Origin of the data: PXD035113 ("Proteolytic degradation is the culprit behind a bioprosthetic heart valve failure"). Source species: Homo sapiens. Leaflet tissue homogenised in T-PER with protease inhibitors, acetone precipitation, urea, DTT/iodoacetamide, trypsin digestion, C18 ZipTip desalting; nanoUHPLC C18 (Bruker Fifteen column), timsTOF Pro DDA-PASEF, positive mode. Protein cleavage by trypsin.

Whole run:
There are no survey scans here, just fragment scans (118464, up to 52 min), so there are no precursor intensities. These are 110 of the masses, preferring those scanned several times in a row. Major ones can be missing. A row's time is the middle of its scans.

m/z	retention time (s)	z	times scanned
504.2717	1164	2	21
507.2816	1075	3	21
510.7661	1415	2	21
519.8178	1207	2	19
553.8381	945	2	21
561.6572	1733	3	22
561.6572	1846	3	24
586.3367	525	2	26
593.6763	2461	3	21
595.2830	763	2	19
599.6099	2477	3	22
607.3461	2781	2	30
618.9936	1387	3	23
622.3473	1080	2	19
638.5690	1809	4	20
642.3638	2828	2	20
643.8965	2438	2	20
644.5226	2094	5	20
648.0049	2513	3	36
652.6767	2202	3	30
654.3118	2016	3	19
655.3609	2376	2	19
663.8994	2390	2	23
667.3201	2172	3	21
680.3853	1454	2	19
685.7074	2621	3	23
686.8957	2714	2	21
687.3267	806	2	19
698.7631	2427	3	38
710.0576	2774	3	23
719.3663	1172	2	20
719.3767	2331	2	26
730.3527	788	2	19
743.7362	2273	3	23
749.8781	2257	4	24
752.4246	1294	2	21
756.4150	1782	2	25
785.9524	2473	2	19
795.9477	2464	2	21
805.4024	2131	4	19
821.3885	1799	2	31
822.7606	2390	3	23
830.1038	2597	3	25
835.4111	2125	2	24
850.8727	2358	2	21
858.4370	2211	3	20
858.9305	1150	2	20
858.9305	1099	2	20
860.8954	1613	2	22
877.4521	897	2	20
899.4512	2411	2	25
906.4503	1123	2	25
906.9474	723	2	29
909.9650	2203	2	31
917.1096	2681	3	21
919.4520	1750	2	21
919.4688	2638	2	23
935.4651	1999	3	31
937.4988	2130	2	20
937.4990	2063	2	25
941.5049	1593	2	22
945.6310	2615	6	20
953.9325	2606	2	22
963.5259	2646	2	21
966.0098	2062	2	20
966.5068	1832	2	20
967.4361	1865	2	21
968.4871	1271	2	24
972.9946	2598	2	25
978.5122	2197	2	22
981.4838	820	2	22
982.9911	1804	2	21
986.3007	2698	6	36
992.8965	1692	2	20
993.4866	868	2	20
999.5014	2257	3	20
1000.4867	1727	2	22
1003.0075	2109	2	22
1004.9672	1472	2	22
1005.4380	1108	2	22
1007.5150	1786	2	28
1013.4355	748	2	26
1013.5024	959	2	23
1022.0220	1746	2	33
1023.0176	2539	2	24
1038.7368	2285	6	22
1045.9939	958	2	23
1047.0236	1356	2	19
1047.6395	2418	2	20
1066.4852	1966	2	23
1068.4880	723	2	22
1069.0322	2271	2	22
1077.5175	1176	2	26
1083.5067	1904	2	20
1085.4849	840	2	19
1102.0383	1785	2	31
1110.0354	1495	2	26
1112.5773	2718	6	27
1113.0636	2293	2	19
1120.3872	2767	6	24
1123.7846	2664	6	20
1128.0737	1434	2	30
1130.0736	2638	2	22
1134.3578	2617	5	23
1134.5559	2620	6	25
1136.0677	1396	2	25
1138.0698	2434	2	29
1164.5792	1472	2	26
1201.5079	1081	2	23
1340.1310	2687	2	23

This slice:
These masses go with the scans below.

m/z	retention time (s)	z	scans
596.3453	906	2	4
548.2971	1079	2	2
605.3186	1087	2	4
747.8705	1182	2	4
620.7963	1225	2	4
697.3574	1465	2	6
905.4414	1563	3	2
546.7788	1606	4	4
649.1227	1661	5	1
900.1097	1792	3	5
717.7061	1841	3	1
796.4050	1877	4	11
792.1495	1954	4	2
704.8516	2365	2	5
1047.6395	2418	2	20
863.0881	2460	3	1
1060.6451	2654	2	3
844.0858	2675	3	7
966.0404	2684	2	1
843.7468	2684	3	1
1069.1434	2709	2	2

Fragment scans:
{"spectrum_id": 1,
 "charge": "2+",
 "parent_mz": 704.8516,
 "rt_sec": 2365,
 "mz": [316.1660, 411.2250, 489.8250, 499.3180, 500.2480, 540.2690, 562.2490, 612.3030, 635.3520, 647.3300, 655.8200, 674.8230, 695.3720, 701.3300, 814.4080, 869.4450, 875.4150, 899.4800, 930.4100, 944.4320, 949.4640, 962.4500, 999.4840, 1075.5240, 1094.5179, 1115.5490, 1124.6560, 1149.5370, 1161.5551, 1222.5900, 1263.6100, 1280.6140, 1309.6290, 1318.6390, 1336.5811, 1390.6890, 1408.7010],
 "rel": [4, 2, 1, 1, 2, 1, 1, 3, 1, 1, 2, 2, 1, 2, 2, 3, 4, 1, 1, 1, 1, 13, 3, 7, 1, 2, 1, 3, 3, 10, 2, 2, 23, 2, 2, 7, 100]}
Peptide: VSFLSALEEYTK plus a sodium ion in place of a proton (+21.982 Da), site not determined
Conf.: fairly high, 90%
Assignments: 411.2250 = y3 +YTK, 540.2690 = y4 +E, 875.4150 = y7 +ALE[Cation:Na], 962.4500 = y8 +S, 1075.5240 = y9 +L, 1222.5900 = y10 +F, 1309.6290 = y11 +S, 869.4450 = b8, 1161.5551 = b10 +EY, 944.4320 = y8-H2O, 316.1660 = b3-H2O, 1408.7010 = p

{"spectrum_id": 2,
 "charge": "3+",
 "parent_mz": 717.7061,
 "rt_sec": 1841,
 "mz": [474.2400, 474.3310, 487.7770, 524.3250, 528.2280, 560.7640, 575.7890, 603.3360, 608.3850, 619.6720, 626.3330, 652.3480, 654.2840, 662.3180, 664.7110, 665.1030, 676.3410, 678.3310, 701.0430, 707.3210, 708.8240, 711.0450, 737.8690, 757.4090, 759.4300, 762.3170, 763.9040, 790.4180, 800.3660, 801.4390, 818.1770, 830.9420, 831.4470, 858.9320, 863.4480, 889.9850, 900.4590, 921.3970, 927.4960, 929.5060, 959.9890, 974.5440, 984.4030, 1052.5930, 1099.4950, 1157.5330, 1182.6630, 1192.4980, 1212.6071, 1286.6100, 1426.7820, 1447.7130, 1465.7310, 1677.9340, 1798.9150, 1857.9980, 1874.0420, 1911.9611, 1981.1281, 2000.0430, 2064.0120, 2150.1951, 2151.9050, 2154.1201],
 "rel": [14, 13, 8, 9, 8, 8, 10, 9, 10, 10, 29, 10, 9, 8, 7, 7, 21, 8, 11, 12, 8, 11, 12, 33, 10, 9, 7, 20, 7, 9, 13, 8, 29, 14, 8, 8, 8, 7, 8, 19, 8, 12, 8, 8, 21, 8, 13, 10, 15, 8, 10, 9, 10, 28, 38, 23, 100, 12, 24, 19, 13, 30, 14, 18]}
Peptide: AWN[Deamidated]RYRLPNTLKPDSYR
Conf.: very low, 30%
Alternative assignments: TC[Carbamidomethyl]HGPPLIRTMPRSSGAQGK (very low, 20%)
Assignments (top candidate): 652.3480 = y11++, 889.9850 = y14++ +RYR

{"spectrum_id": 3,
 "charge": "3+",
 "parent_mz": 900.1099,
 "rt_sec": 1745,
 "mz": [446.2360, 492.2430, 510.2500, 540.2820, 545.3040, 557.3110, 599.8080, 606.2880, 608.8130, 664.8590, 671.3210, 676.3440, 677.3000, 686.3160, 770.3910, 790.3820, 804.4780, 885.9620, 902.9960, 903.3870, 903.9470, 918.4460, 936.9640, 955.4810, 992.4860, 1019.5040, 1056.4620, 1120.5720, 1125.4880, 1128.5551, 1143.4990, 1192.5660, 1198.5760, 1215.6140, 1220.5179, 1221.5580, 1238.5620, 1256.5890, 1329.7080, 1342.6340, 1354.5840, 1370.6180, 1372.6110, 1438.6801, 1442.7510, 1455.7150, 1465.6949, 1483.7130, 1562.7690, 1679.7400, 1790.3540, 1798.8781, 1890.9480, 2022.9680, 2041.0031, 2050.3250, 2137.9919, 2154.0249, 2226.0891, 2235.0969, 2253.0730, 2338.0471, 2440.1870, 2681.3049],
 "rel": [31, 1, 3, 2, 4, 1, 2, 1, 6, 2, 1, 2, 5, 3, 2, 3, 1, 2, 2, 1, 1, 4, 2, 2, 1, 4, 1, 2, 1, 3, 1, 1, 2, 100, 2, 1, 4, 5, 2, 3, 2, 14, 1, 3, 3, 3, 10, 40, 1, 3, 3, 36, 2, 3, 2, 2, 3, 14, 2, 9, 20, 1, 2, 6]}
Peptide: EKFSDASYQSINIPVTQNMVPSSR
Conf.: high, 99%
Assignments: 446.2360 = y4, 545.3040 = y5 +V, 676.3440 = y6 +M, 790.3820 = y7 +N, 918.4460 = y8 +Q, 1019.5040 = y9 +T, 510.2500 = y9++, 1215.6140 = y11 +PV, 664.8590 = y12++ +I, 1442.7510 = y13 +N, 885.9620 = y16++ +QSI, 492.2430 = b4, 1056.4620 = b9, 1143.4990 = b10 +S, 1256.5890 = b11 +I, 1370.6180 = b12 +N, 1483.7130 = b13 +I, 2022.9680 = b18, 2154.0249 = b19 +M, 2253.0730 = b20 +V, 1198.5760 = y11-NH3, 599.8080 = y11-NH3++, 1125.4880 = b10-H2O, 1238.5620 = b11-H2O, 677.3000 = b12-NH3++, 1465.6949 = b13-H2O, 1562.7690 = b14-H2O, 1890.9480 = b17-H2O, 2235.0969 = b20-H2O, 1342.6340 = a12, 1455.7150 = a13, 671.3210 = internal PVTQNM

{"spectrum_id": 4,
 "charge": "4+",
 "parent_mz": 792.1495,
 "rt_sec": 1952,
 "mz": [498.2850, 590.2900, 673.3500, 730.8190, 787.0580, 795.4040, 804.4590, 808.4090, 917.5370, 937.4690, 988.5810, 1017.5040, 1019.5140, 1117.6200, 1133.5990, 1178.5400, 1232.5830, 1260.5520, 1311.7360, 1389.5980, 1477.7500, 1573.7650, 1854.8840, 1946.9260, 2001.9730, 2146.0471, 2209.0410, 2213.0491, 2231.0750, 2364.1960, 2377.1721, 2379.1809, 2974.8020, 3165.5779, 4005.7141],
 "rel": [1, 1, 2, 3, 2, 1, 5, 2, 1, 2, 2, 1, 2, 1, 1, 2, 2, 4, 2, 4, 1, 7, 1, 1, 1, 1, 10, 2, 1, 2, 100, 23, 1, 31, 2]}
Peptide: RMPITYDN[Ammonia-loss]GFLFIHTDKPVYTPDQSVK
Conf.: very low, 35%
Assignments: 673.3500 = y6, 937.4690 = y8 +YT, 1133.5990 = y10 +PV, 1477.7500 = y13 +TDK, 498.2850 = b4, 1178.5400 = b10, 1019.5140 = y9-NH3, 3165.5779 = p

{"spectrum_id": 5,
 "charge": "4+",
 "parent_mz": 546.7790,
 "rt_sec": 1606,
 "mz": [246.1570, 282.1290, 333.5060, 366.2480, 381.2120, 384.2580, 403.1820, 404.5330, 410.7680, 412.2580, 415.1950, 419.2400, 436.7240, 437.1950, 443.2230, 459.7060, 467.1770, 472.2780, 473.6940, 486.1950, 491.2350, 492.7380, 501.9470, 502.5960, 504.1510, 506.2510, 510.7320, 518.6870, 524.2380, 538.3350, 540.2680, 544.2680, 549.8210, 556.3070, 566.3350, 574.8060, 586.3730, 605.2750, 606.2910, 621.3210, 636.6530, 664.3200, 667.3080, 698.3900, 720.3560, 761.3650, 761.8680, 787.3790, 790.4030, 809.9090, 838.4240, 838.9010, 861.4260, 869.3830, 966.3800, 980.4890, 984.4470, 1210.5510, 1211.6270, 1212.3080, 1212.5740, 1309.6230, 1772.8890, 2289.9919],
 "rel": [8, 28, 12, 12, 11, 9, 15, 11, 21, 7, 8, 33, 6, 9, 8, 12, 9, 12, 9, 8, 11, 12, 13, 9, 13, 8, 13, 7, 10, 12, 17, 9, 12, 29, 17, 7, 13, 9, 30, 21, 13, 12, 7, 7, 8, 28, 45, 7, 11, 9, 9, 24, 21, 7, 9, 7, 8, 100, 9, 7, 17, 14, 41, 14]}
Peptide: QLGLPGPPDVPDHAAYHPFR
Conf.: high, 99%
Assignments: 419.2400 = y3 +PFR, 556.3070 = y4 +H, 790.4030 = y6 +AY, 861.4260 = y7 +A, 333.5060 = y8+++ +H, 1210.5510 = y10 +PD, 1309.6230 = y11 +V, 761.3650 = y13++ +PD, 540.2680 = y14+++ +P, 412.2580 = b4, 566.3350 = b6 +PG, 491.2350 = y8-NH3++, 538.3350 = a6, 524.2380 = internal PDVPD, 761.8680 = y13++ isotope

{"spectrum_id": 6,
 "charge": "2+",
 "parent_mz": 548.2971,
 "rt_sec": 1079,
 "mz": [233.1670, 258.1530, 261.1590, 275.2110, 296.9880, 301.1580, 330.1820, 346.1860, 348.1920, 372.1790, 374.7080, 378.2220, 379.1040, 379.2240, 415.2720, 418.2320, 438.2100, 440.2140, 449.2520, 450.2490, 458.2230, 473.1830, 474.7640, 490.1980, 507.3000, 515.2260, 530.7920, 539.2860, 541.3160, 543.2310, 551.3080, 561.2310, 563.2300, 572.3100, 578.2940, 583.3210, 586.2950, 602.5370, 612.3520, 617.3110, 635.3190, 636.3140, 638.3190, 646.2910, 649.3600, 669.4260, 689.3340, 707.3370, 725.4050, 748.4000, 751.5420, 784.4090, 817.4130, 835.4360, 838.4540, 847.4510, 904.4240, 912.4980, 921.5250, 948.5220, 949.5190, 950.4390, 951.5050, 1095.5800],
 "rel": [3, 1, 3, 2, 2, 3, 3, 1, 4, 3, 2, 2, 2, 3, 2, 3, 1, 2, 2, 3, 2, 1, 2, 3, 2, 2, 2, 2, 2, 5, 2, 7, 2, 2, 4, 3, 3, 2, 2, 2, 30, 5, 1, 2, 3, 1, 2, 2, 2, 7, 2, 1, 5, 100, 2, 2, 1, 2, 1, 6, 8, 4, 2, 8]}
Peptide: FISLGEACKK
Conf.: high, 99%
Assignments: 275.2110 = y2 +KK, 378.2220 = y3 +C, 449.2520 = y4 +A, 578.2940 = y5 +E, 635.3190 = y6 +G, 748.4000 = y7 +L, 374.7080 = y7++, 835.4360 = y8 +S, 948.5220 = y9 +I, 474.7640 = y9++, 261.1590 = b2 +FI, 348.1920 = b3 +S, 617.3110 = y6-H2O, 817.4130 = y8-H2O, 330.1820 = b3-H2O, 233.1670 = a2, 539.2860 = p-H2O++

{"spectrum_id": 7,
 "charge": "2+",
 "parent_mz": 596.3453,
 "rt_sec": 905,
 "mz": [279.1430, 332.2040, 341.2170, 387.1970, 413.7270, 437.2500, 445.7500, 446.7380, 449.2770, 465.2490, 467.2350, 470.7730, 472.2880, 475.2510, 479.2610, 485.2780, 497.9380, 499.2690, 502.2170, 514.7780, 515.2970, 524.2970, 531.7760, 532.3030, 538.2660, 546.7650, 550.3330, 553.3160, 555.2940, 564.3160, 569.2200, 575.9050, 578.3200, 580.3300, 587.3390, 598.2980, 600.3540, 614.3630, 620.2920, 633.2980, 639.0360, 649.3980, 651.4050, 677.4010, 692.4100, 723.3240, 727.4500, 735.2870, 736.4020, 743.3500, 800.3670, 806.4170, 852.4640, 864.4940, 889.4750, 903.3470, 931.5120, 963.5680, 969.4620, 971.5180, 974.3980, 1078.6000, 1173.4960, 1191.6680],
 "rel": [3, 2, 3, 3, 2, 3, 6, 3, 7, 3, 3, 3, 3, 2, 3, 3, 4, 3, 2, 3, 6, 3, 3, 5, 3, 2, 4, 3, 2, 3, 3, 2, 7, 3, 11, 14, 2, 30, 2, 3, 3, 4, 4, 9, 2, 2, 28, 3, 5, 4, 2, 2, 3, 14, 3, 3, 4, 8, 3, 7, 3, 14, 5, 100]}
Peptide: IDVHLVPDRK
Conf.: high, 99%
Assignments: 515.2970 = y4, 614.3630 = y5 +V, 727.4500 = y6 +L, 864.4940 = y7 +H, 963.5680 = y8 +V, 1078.6000 = y9 +D, 465.2490 = b4, 578.3200 = b5 +L, 677.4010 = b6 +V, 889.4750 = b8 +PD, 514.7780 = b9-NH3++, 437.2500 = a4, 550.3330 = a5, 587.3390 = p-H2O++

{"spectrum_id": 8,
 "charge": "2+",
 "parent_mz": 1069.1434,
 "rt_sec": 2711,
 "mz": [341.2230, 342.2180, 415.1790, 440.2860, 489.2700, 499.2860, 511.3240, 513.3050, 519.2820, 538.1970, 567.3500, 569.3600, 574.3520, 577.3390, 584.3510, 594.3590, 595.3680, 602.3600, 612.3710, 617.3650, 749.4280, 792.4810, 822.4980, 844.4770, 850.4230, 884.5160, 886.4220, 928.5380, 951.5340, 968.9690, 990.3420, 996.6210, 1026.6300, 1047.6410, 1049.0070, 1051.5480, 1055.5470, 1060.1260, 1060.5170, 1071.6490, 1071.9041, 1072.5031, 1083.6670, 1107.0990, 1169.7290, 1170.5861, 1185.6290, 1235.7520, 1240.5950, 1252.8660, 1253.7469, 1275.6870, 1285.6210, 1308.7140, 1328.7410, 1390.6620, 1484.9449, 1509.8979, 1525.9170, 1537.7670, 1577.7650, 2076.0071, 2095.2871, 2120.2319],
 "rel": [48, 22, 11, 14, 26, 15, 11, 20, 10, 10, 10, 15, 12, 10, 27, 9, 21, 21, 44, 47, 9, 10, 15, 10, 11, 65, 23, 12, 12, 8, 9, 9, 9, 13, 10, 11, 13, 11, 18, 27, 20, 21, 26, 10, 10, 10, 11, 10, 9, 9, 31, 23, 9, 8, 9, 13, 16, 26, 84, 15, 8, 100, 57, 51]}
Peptide: LNLVATPLFLK[Carbamyl]PGIPYPIK
Conf.: low, 40%
Assignments: 617.3650 = y5, 884.5160 = y8 +PGI, 1525.9170 = y13, 341.2230 = b3 +LNL, 440.2860 = b4 +V, 511.3240 = b5 +A, 612.3710 = b6 +T, 822.4980 = b8 +PL, 1253.7469 = b11 +FLK[Carbamyl], 594.3590 = b6-H2O, 1235.7520 = b11-H2O, 1060.1260 = p-H2O++

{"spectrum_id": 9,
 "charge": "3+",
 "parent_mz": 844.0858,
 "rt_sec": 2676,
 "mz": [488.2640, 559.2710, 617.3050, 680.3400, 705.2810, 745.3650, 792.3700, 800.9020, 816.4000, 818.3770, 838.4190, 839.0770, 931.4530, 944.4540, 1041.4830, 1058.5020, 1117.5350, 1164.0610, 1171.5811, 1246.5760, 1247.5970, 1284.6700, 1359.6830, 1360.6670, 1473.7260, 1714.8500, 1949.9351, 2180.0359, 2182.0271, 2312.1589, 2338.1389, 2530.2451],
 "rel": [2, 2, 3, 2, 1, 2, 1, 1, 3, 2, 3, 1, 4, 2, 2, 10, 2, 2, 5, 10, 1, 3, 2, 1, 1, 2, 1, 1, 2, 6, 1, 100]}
Peptide: SMGGKEDLIWELLNQAQEHFGK
Conf.: high, 99%
Assignments: 488.2640 = y4, 617.3050 = y5 +E, 745.3650 = y6 +Q, 816.4000 = y7 +A, 944.4540 = y8 +Q, 1058.5020 = y9 +N, 1171.5811 = y10 +L, 1284.6700 = y11 +L, 2312.1589 = y20, 705.2810 = b7, 818.3770 = b8 +L, 931.4530 = b9 +I, 1117.5350 = b10 +W, 559.2710 = b10++, 1246.5760 = b11 +E, 1359.6830 = b12 +L, 680.3400 = b12++, 1714.8500 = b15 +LNQ, 2180.0359 = b19, 1164.0610 = b20++ +F, 1041.4830 = y9-NH3, 838.4190 = p-NH3+++, 2530.2451 = p

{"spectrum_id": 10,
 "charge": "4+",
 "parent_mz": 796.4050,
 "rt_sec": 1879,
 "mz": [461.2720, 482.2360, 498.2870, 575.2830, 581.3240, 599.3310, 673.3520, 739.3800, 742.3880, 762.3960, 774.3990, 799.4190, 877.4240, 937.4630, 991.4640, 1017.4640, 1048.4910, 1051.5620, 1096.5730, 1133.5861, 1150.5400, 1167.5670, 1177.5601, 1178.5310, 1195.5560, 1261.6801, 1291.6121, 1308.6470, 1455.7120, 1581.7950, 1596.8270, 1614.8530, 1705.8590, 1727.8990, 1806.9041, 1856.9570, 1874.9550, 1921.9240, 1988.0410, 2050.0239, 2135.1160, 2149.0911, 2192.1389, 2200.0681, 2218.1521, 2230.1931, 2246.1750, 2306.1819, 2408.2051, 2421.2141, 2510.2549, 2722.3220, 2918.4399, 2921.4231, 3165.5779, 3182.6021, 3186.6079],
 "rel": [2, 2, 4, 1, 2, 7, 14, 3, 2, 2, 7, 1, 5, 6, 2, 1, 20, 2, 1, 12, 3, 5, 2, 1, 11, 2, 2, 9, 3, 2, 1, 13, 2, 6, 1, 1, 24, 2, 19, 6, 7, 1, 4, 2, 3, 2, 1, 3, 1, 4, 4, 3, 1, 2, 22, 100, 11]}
Peptide: RMPITYDNGFLFIHTDKPVYTPDQSVK
Conf.: high, 99%
Assignments: 461.2720 = y4, 673.3520 = y6 +PD, 774.3990 = y7 +T, 937.4630 = y8 +Y, 1133.5861 = y10 +PV, 1261.6801 = y11 +K, 739.3800 = y13++ +TD, 1727.8990 = y15 +IH, 1874.9550 = y16 +F, 1988.0410 = y17 +L, 2135.1160 = y18 +F, 2192.1389 = y19 +G, 1096.5730 = y19++, 2306.1819 = y20 +N, 2421.2141 = y21 +D, 498.2870 = b4, 599.3310 = b5 +T, 762.3960 = b6 +Y, 877.4240 = b7 +D, 991.4640 = b8 +N, 1048.4910 = b9 +G, 1195.5560 = b10 +F, 1308.6470 = b11 +L, 1455.7120 = b12 +F, 1705.8590 = b14 +IH, 1806.9041 = b15 +T, 1921.9240 = b16 +D, 2050.0239 = b17 +K, 2510.2549 = b21, 2722.3220 = b23 +PD, 1856.9570 = y16-H2O, 581.3240 = b5-H2O, 1178.5310 = b10-NH3, 1291.6121 = b11-NH3, 1167.5670 = a10, 3182.6021 = p, 482.2360 = internal HTDK

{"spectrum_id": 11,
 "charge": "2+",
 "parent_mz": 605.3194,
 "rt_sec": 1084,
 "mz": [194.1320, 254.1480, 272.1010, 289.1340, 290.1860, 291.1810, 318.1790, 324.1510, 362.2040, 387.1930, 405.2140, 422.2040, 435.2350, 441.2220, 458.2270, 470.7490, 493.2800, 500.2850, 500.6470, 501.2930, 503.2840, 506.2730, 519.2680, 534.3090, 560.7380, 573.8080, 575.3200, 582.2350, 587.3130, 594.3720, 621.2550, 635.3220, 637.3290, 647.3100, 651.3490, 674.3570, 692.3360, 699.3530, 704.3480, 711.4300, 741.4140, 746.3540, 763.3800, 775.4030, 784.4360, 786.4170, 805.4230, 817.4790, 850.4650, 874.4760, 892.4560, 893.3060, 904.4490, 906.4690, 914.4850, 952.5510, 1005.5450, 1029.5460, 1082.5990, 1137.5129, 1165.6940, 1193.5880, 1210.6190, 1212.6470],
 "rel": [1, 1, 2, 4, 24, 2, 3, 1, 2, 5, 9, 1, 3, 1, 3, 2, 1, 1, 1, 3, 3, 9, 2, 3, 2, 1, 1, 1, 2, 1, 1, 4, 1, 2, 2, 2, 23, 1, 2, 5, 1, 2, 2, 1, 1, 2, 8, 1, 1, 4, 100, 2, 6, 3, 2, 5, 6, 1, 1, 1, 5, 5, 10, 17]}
Peptide: [Carbamidomethyl]-FISLGEAC[Carbamidomethyl]KK
Conf.: fairly high, 85%
Assignments: 435.2350 = y3 +C[Carbamidomethyl]KK, 506.2730 = y4 +A, 635.3220 = y5 +E, 692.3360 = y6 +G, 805.4230 = y7 +L, 892.4560 = y8 +S, 1005.5450 = y9 +I, 318.1790 = b2 +[Carbamidomethyl]-FI, 405.2140 = b3 +S, 575.3200 = b5 +LG, 704.3480 = b6 +E, 775.4030 = b7 +A, 500.2850 = b4-H2O, 290.1860 = a2, 289.1340 = internal C[Carbamidomethyl]K

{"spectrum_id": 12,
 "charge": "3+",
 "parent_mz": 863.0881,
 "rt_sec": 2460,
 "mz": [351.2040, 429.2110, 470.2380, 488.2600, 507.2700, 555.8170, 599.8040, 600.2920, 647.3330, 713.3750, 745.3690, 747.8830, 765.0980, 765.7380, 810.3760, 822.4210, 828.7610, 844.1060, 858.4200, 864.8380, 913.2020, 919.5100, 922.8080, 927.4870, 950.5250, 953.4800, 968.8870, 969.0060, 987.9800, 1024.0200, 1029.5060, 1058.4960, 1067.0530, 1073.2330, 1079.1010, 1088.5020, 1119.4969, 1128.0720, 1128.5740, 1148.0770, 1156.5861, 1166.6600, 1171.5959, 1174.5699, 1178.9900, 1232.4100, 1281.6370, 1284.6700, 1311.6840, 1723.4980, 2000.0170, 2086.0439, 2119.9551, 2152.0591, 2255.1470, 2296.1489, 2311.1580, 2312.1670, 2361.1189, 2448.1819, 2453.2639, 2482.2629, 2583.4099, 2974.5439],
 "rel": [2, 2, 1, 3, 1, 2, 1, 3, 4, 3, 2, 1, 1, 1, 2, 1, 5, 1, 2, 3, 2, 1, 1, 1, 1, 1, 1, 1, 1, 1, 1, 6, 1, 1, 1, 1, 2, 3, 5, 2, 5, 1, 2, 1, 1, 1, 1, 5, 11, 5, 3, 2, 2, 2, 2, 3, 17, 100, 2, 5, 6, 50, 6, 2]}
Peptide: [Carbamidomethyl]-SMGGKEDLIWELLNQAQEHFGK
Conf.: very low, 20%
Alternative assignments: SM[Carbamidomethyl]GGKEDLIWELLNQAQEHFGK (very low, 5%); SMGGK[Carbamidomethyl]EDLIWELLNQAQEHFGK (very low, 5%)
Localization is not certain.
Assignments (top candidate): 351.2040 = y3 +FGK, 488.2600 = y4 +H, 745.3690 = y6 +QE, 1058.4960 = y9 +NQA, 1171.5959 = y10 +L, 1284.6700 = y11 +L, 2255.1470 = y19, 1128.0720 = y19++, 2312.1670 = y20 +G, 1156.5861 = y20++, 1174.5699 = b10, 822.4210 = b14++, 1148.0770 = y20-NH3++, 429.2110 = internal IWE, 1128.5740 = y19++ isotope

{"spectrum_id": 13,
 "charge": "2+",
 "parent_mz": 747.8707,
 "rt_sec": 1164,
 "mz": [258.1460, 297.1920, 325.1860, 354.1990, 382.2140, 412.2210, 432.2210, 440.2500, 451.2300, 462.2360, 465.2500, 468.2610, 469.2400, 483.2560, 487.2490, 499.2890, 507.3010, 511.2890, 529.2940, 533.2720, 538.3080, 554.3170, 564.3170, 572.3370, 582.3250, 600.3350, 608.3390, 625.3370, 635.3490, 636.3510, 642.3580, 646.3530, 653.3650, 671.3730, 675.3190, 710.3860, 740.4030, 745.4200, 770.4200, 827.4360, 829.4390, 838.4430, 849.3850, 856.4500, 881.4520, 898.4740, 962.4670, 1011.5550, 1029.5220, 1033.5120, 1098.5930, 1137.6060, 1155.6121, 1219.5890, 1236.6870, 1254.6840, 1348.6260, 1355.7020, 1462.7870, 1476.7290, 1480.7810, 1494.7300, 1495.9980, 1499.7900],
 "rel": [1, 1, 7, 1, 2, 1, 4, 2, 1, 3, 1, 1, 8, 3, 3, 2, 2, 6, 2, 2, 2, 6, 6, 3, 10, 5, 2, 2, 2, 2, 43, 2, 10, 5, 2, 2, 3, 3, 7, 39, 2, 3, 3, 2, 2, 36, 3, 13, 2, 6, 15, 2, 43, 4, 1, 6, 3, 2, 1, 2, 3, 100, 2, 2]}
Peptide: GGRSEYGAALAWEK
Conf.: fairly high, 90%
Assignments: 462.2360 = y3 +WEK, 533.2720 = y4 +A, 646.3530 = y5 +L, 849.3850 = b9, 962.4670 = b10 +L, 1033.5120 = b11 +A, 1219.5890 = b12 +W, 1348.6260 = b13 +E, 258.1460 = y2-H2O, 770.4200 = y7-H2O, 827.4360 = y8-H2O, 1494.7300 = p

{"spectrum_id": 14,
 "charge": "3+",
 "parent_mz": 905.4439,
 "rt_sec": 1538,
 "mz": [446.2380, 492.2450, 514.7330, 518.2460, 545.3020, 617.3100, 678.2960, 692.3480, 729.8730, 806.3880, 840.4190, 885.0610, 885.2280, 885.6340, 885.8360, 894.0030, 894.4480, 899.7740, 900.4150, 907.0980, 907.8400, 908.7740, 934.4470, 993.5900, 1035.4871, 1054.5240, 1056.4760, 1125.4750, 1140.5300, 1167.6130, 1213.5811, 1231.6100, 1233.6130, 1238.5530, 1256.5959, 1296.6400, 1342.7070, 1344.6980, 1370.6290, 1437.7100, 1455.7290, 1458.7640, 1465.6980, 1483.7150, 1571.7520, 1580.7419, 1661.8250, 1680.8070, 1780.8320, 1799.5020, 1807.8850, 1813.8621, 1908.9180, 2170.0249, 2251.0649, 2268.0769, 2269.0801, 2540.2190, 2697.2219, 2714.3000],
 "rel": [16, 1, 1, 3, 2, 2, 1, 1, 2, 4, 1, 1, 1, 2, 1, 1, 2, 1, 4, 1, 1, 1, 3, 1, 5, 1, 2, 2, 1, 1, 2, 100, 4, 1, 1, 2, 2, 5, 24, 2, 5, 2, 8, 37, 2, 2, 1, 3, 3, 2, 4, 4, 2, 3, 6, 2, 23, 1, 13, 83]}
Against scan 3, the neutral mass is about 16.00 Da heavier. Shared peaks include scan 3's b4, b9, b11, b12, b13, y4 and y5. Moved by the same mass: scan 3's b19 to 2170.0249, b20 to 2269.0801, y6 to 692.3480, y7 to 806.3880, y8 to 934.4470.
Peptide: EKFSDASYQSINIPVTQNM[Oxidation]VPSSR
Conf.: high, 99%
Assignments: 446.2380 = y4, 545.3020 = y5 +V, 692.3480 = y6 +M[Oxidation], 806.3880 = y7 +N, 934.4470 = y8 +Q, 1035.4871 = y9 +T, 518.2460 = y9++, 1231.6100 = y11 +PV, 1344.6980 = y12 +I, 1458.7640 = y13 +N, 729.8730 = y13++, 1054.5240 = y19++, 492.2450 = b4, 678.2960 = b6 +DA, 1056.4760 = b9 +SYQ, 1256.5959 = b11 +SI, 1370.6290 = b12 +N, 1483.7150 = b13 +I, 1580.7419 = b14 +P, 840.4190 = b15++ +V, 1908.9180 = b17 +TQ, 2170.0249 = b19 +NM[Oxidation], 2269.0801 = b20 +V, 2540.2190 = b23 +PSS, 1167.6130 = y11-CH4SO, 1213.5811 = y11-H2O, 1125.4750 = b10-H2O, 1238.5530 = b11-H2O, 1465.6980 = b13-H2O, 1661.8250 = b15-H2O, 2251.0649 = b20-H2O, 899.7740 = p-NH3+++, 2714.3000 = p

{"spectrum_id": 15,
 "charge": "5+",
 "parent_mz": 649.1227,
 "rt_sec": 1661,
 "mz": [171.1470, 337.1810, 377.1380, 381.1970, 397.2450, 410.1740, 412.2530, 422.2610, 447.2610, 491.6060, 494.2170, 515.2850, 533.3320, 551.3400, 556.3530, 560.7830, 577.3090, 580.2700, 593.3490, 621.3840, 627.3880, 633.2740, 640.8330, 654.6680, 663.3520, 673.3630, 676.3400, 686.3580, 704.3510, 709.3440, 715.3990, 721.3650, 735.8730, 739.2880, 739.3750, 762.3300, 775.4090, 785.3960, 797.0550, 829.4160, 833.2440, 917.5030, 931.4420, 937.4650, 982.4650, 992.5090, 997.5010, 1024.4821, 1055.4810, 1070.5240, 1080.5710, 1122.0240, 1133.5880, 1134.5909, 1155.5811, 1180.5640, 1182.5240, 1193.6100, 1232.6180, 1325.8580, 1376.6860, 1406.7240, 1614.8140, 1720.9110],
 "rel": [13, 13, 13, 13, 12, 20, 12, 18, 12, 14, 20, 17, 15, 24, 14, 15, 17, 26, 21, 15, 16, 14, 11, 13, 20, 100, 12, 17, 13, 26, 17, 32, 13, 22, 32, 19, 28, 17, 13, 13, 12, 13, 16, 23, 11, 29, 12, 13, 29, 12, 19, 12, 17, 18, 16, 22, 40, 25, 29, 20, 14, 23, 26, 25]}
Peptide: no reliable match

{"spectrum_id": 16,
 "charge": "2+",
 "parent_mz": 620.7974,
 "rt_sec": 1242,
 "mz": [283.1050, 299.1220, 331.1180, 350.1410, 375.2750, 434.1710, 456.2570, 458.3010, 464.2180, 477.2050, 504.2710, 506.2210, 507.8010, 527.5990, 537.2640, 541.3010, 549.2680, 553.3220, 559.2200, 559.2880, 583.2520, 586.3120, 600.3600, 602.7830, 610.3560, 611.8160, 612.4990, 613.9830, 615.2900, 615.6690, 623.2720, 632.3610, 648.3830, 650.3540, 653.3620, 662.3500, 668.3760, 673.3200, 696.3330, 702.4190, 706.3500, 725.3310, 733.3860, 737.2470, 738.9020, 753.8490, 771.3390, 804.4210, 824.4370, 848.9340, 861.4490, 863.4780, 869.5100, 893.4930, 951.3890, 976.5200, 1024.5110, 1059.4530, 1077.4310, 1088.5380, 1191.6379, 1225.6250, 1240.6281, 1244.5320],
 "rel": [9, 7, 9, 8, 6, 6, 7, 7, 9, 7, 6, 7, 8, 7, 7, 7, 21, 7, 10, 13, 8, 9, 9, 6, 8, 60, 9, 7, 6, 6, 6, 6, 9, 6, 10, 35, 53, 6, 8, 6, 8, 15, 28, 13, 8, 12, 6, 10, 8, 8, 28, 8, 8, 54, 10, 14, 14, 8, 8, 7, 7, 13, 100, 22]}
Peptide: SEYGAALAW[Oxidation]EK
Conf.: medium, 70%
Assignments: 549.2680 = y4, 662.3500 = y5 +L, 733.3860 = y6 +A, 804.4210 = y7 +A, 861.4490 = y8 +G, 1024.5110 = y9 +Y

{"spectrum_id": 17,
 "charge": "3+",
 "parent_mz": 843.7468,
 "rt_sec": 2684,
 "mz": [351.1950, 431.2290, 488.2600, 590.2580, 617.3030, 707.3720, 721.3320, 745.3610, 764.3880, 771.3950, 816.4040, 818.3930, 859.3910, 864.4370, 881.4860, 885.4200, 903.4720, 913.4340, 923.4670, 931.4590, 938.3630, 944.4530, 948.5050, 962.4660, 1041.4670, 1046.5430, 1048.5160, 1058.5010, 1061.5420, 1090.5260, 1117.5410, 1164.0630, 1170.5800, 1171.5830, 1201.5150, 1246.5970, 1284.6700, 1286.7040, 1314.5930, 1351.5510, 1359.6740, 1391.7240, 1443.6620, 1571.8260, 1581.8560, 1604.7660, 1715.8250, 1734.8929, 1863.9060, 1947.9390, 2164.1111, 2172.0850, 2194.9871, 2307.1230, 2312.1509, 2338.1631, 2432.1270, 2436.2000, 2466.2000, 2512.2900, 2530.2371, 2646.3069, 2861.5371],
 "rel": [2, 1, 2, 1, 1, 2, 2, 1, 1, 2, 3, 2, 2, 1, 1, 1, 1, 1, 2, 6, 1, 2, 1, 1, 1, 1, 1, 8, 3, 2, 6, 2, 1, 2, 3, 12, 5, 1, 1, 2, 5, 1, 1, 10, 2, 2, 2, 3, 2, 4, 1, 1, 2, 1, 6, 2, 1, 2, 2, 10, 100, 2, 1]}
Peptide: unassigned

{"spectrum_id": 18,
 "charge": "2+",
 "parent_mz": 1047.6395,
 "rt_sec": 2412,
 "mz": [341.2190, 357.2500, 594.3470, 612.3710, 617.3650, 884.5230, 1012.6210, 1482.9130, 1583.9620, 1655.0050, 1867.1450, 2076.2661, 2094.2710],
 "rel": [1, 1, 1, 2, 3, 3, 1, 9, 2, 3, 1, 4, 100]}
Peptide: LNLVATPLFLKPGIPYPIK
Conf.: high, 99%
Assignments: 357.2500 = y3 +PIK, 617.3650 = y5 +PY, 884.5230 = y8 +PGI, 1012.6210 = y9 +K, 1482.9130 = y13, 1583.9620 = y14 +T, 1655.0050 = y15 +A, 1867.1450 = y17 +LV, 341.2190 = b3 +LNL, 612.3710 = b6 +VAT, 2094.2710 = p

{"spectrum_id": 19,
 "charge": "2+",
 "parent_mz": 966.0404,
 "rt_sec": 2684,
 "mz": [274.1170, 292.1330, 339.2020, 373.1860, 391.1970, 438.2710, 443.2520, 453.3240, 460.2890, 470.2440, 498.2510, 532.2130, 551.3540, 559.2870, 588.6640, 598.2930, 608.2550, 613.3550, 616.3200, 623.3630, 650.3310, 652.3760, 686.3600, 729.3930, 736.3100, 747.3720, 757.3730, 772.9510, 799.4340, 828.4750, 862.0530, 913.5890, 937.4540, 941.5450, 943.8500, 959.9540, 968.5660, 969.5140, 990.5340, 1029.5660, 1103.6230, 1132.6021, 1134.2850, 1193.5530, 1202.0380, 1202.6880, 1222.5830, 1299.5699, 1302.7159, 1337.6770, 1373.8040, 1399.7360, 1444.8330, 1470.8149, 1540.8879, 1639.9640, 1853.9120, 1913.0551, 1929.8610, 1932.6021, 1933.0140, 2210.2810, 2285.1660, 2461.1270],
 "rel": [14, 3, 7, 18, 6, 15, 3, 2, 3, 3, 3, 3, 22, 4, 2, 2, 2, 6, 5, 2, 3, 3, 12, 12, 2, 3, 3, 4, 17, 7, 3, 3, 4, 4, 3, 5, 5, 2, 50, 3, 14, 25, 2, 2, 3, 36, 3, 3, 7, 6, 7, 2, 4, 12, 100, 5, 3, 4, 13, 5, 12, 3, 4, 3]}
Peptide: [Carbamidomethyl]-FSVPAGIVIPSFQALTAR
Conf.: low, 40%
Assignments: 460.2890 = y4, 990.5340 = y9, 1103.6230 = y10 +I, 1202.6880 = y11 +V, 1540.8879 = y15, 1639.9640 = y16 +V, 292.1330 = b2 +[Carbamidomethyl]-FS, 391.1970 = b3 +V, 559.2870 = b5 +PA, 616.3200 = b6 +G, 729.3930 = b7 +I, 828.4750 = b8 +V, 941.5450 = b9 +I, 274.1170 = b2-H2O, 373.1860 = b3-H2O, 470.2440 = b4-H2O, 598.2930 = b6-H2O, 339.2020 = internal PAGI, 438.2710 = internal PAGIV, 551.3540 = internal PAGIVI

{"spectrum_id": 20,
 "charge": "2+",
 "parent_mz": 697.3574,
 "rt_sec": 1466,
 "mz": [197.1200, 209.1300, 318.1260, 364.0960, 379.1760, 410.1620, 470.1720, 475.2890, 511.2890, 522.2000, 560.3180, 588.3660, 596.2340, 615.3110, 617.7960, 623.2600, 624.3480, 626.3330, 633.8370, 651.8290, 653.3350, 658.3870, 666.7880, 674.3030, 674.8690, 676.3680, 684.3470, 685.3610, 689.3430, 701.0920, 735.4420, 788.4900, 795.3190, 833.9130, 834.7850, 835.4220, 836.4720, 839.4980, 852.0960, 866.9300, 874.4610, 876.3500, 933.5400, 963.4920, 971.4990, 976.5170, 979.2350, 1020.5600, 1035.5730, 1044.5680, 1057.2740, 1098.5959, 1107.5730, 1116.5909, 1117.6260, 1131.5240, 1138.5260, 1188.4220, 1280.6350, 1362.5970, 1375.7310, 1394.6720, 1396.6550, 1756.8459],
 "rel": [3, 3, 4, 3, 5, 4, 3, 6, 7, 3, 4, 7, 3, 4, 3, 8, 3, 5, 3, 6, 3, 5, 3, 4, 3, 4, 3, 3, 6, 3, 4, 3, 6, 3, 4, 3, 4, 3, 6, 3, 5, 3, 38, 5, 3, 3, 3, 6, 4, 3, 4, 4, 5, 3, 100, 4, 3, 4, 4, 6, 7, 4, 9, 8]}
Peptide: EM[Oxidation]PSPTFLTQVK
Conf.: high, 98%
Assignments: 475.2890 = y4, 588.3660 = y5 +L, 735.4420 = y6 +F, 836.4720 = y7 +T, 933.5400 = y8 +P, 1020.5600 = y9 +S, 1117.6260 = y10 +P, 1131.5240 = b10-NH3

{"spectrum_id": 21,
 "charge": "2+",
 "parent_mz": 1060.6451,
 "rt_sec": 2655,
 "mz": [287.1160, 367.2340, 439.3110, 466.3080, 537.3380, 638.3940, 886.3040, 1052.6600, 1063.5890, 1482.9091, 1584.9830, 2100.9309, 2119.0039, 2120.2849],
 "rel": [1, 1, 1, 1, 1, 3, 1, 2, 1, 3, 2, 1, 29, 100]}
Peptide: [Delta:H(2)C(2)]-LNLVATPLFLKPGIPYPIK
Conf.: very low, 35%
Assignments: 1482.9091 = y13, 367.2340 = b3 +[Delta:H(2)C(2)]-LNL, 466.3080 = b4 +V, 537.3380 = b5 +A, 638.3940 = b6 +T, 2120.2849 = p

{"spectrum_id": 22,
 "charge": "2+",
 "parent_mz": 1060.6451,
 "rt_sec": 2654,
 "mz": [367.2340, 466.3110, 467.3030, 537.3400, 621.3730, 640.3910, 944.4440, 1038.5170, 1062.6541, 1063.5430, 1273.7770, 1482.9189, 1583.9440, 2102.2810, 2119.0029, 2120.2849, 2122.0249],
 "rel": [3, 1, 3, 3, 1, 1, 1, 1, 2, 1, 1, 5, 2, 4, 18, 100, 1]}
Peptide: [Delta:H(2)C(2)]-LNLVATPLFLKPGIPYPIK
Conf.: very low, 35%
Assignments: 1482.9189 = y13, 1583.9440 = y14 +T, 367.2340 = b3 +[Delta:H(2)C(2)]-LNL, 466.3110 = b4 +V, 537.3400 = b5 +A, 621.3730 = b6-NH3, 2120.2849 = p

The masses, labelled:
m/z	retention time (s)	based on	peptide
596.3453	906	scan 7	IDVHLVPDRK
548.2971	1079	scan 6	FISLGEACKK
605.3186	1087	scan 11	[Carbamidomethyl]-FISLGEAC[Carbamidomethyl]KK
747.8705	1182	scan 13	GGRSEYGAALAWEK
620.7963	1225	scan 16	SEYGAALAW[Oxidation]EK (uncertain)
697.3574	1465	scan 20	EM[Oxidation]PSPTFLTQVK
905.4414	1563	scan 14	EKFSDASYQSINIPVTQNM[Oxidation]VPSSR
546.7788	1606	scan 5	QLGLPGPPDVPDHAAYHPFR
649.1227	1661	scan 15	no label
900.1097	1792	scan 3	EKFSDASYQSINIPVTQNMVPSSR
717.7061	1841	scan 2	AWN[Deamidated]RYRLPNTLKPDSYR (only a guess)
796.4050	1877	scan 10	RMPITYDNGFLFIHTDKPVYTPDQSVK
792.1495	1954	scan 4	RMPITYDN[Ammonia-loss]GFLFIHTDKPVYTPDQSVK (only a guess)
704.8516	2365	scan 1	VSFLSALEEYTK with a sodium ion in place of a proton (+21.982 Da) (unlocalised)
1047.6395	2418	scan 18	LNLVATPLFLKPGIPYPIK
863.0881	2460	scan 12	[Carbamidomethyl]-SMGGKEDLIWELLNQAQEHFGK (only a guess)
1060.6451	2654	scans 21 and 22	[Delta:H(2)C(2)]-LNLVATPLFLKPGIPYPIK (only a guess)
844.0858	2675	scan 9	SMGGKEDLIWELLNQAQEHFGK
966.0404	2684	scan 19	[Carbamidomethyl]-FSVPAGIVIPSFQALTAR (only a guess)
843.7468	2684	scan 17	no label
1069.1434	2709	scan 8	LNLVATPLFLK[Carbamyl]PGIPYPIK (only a guess)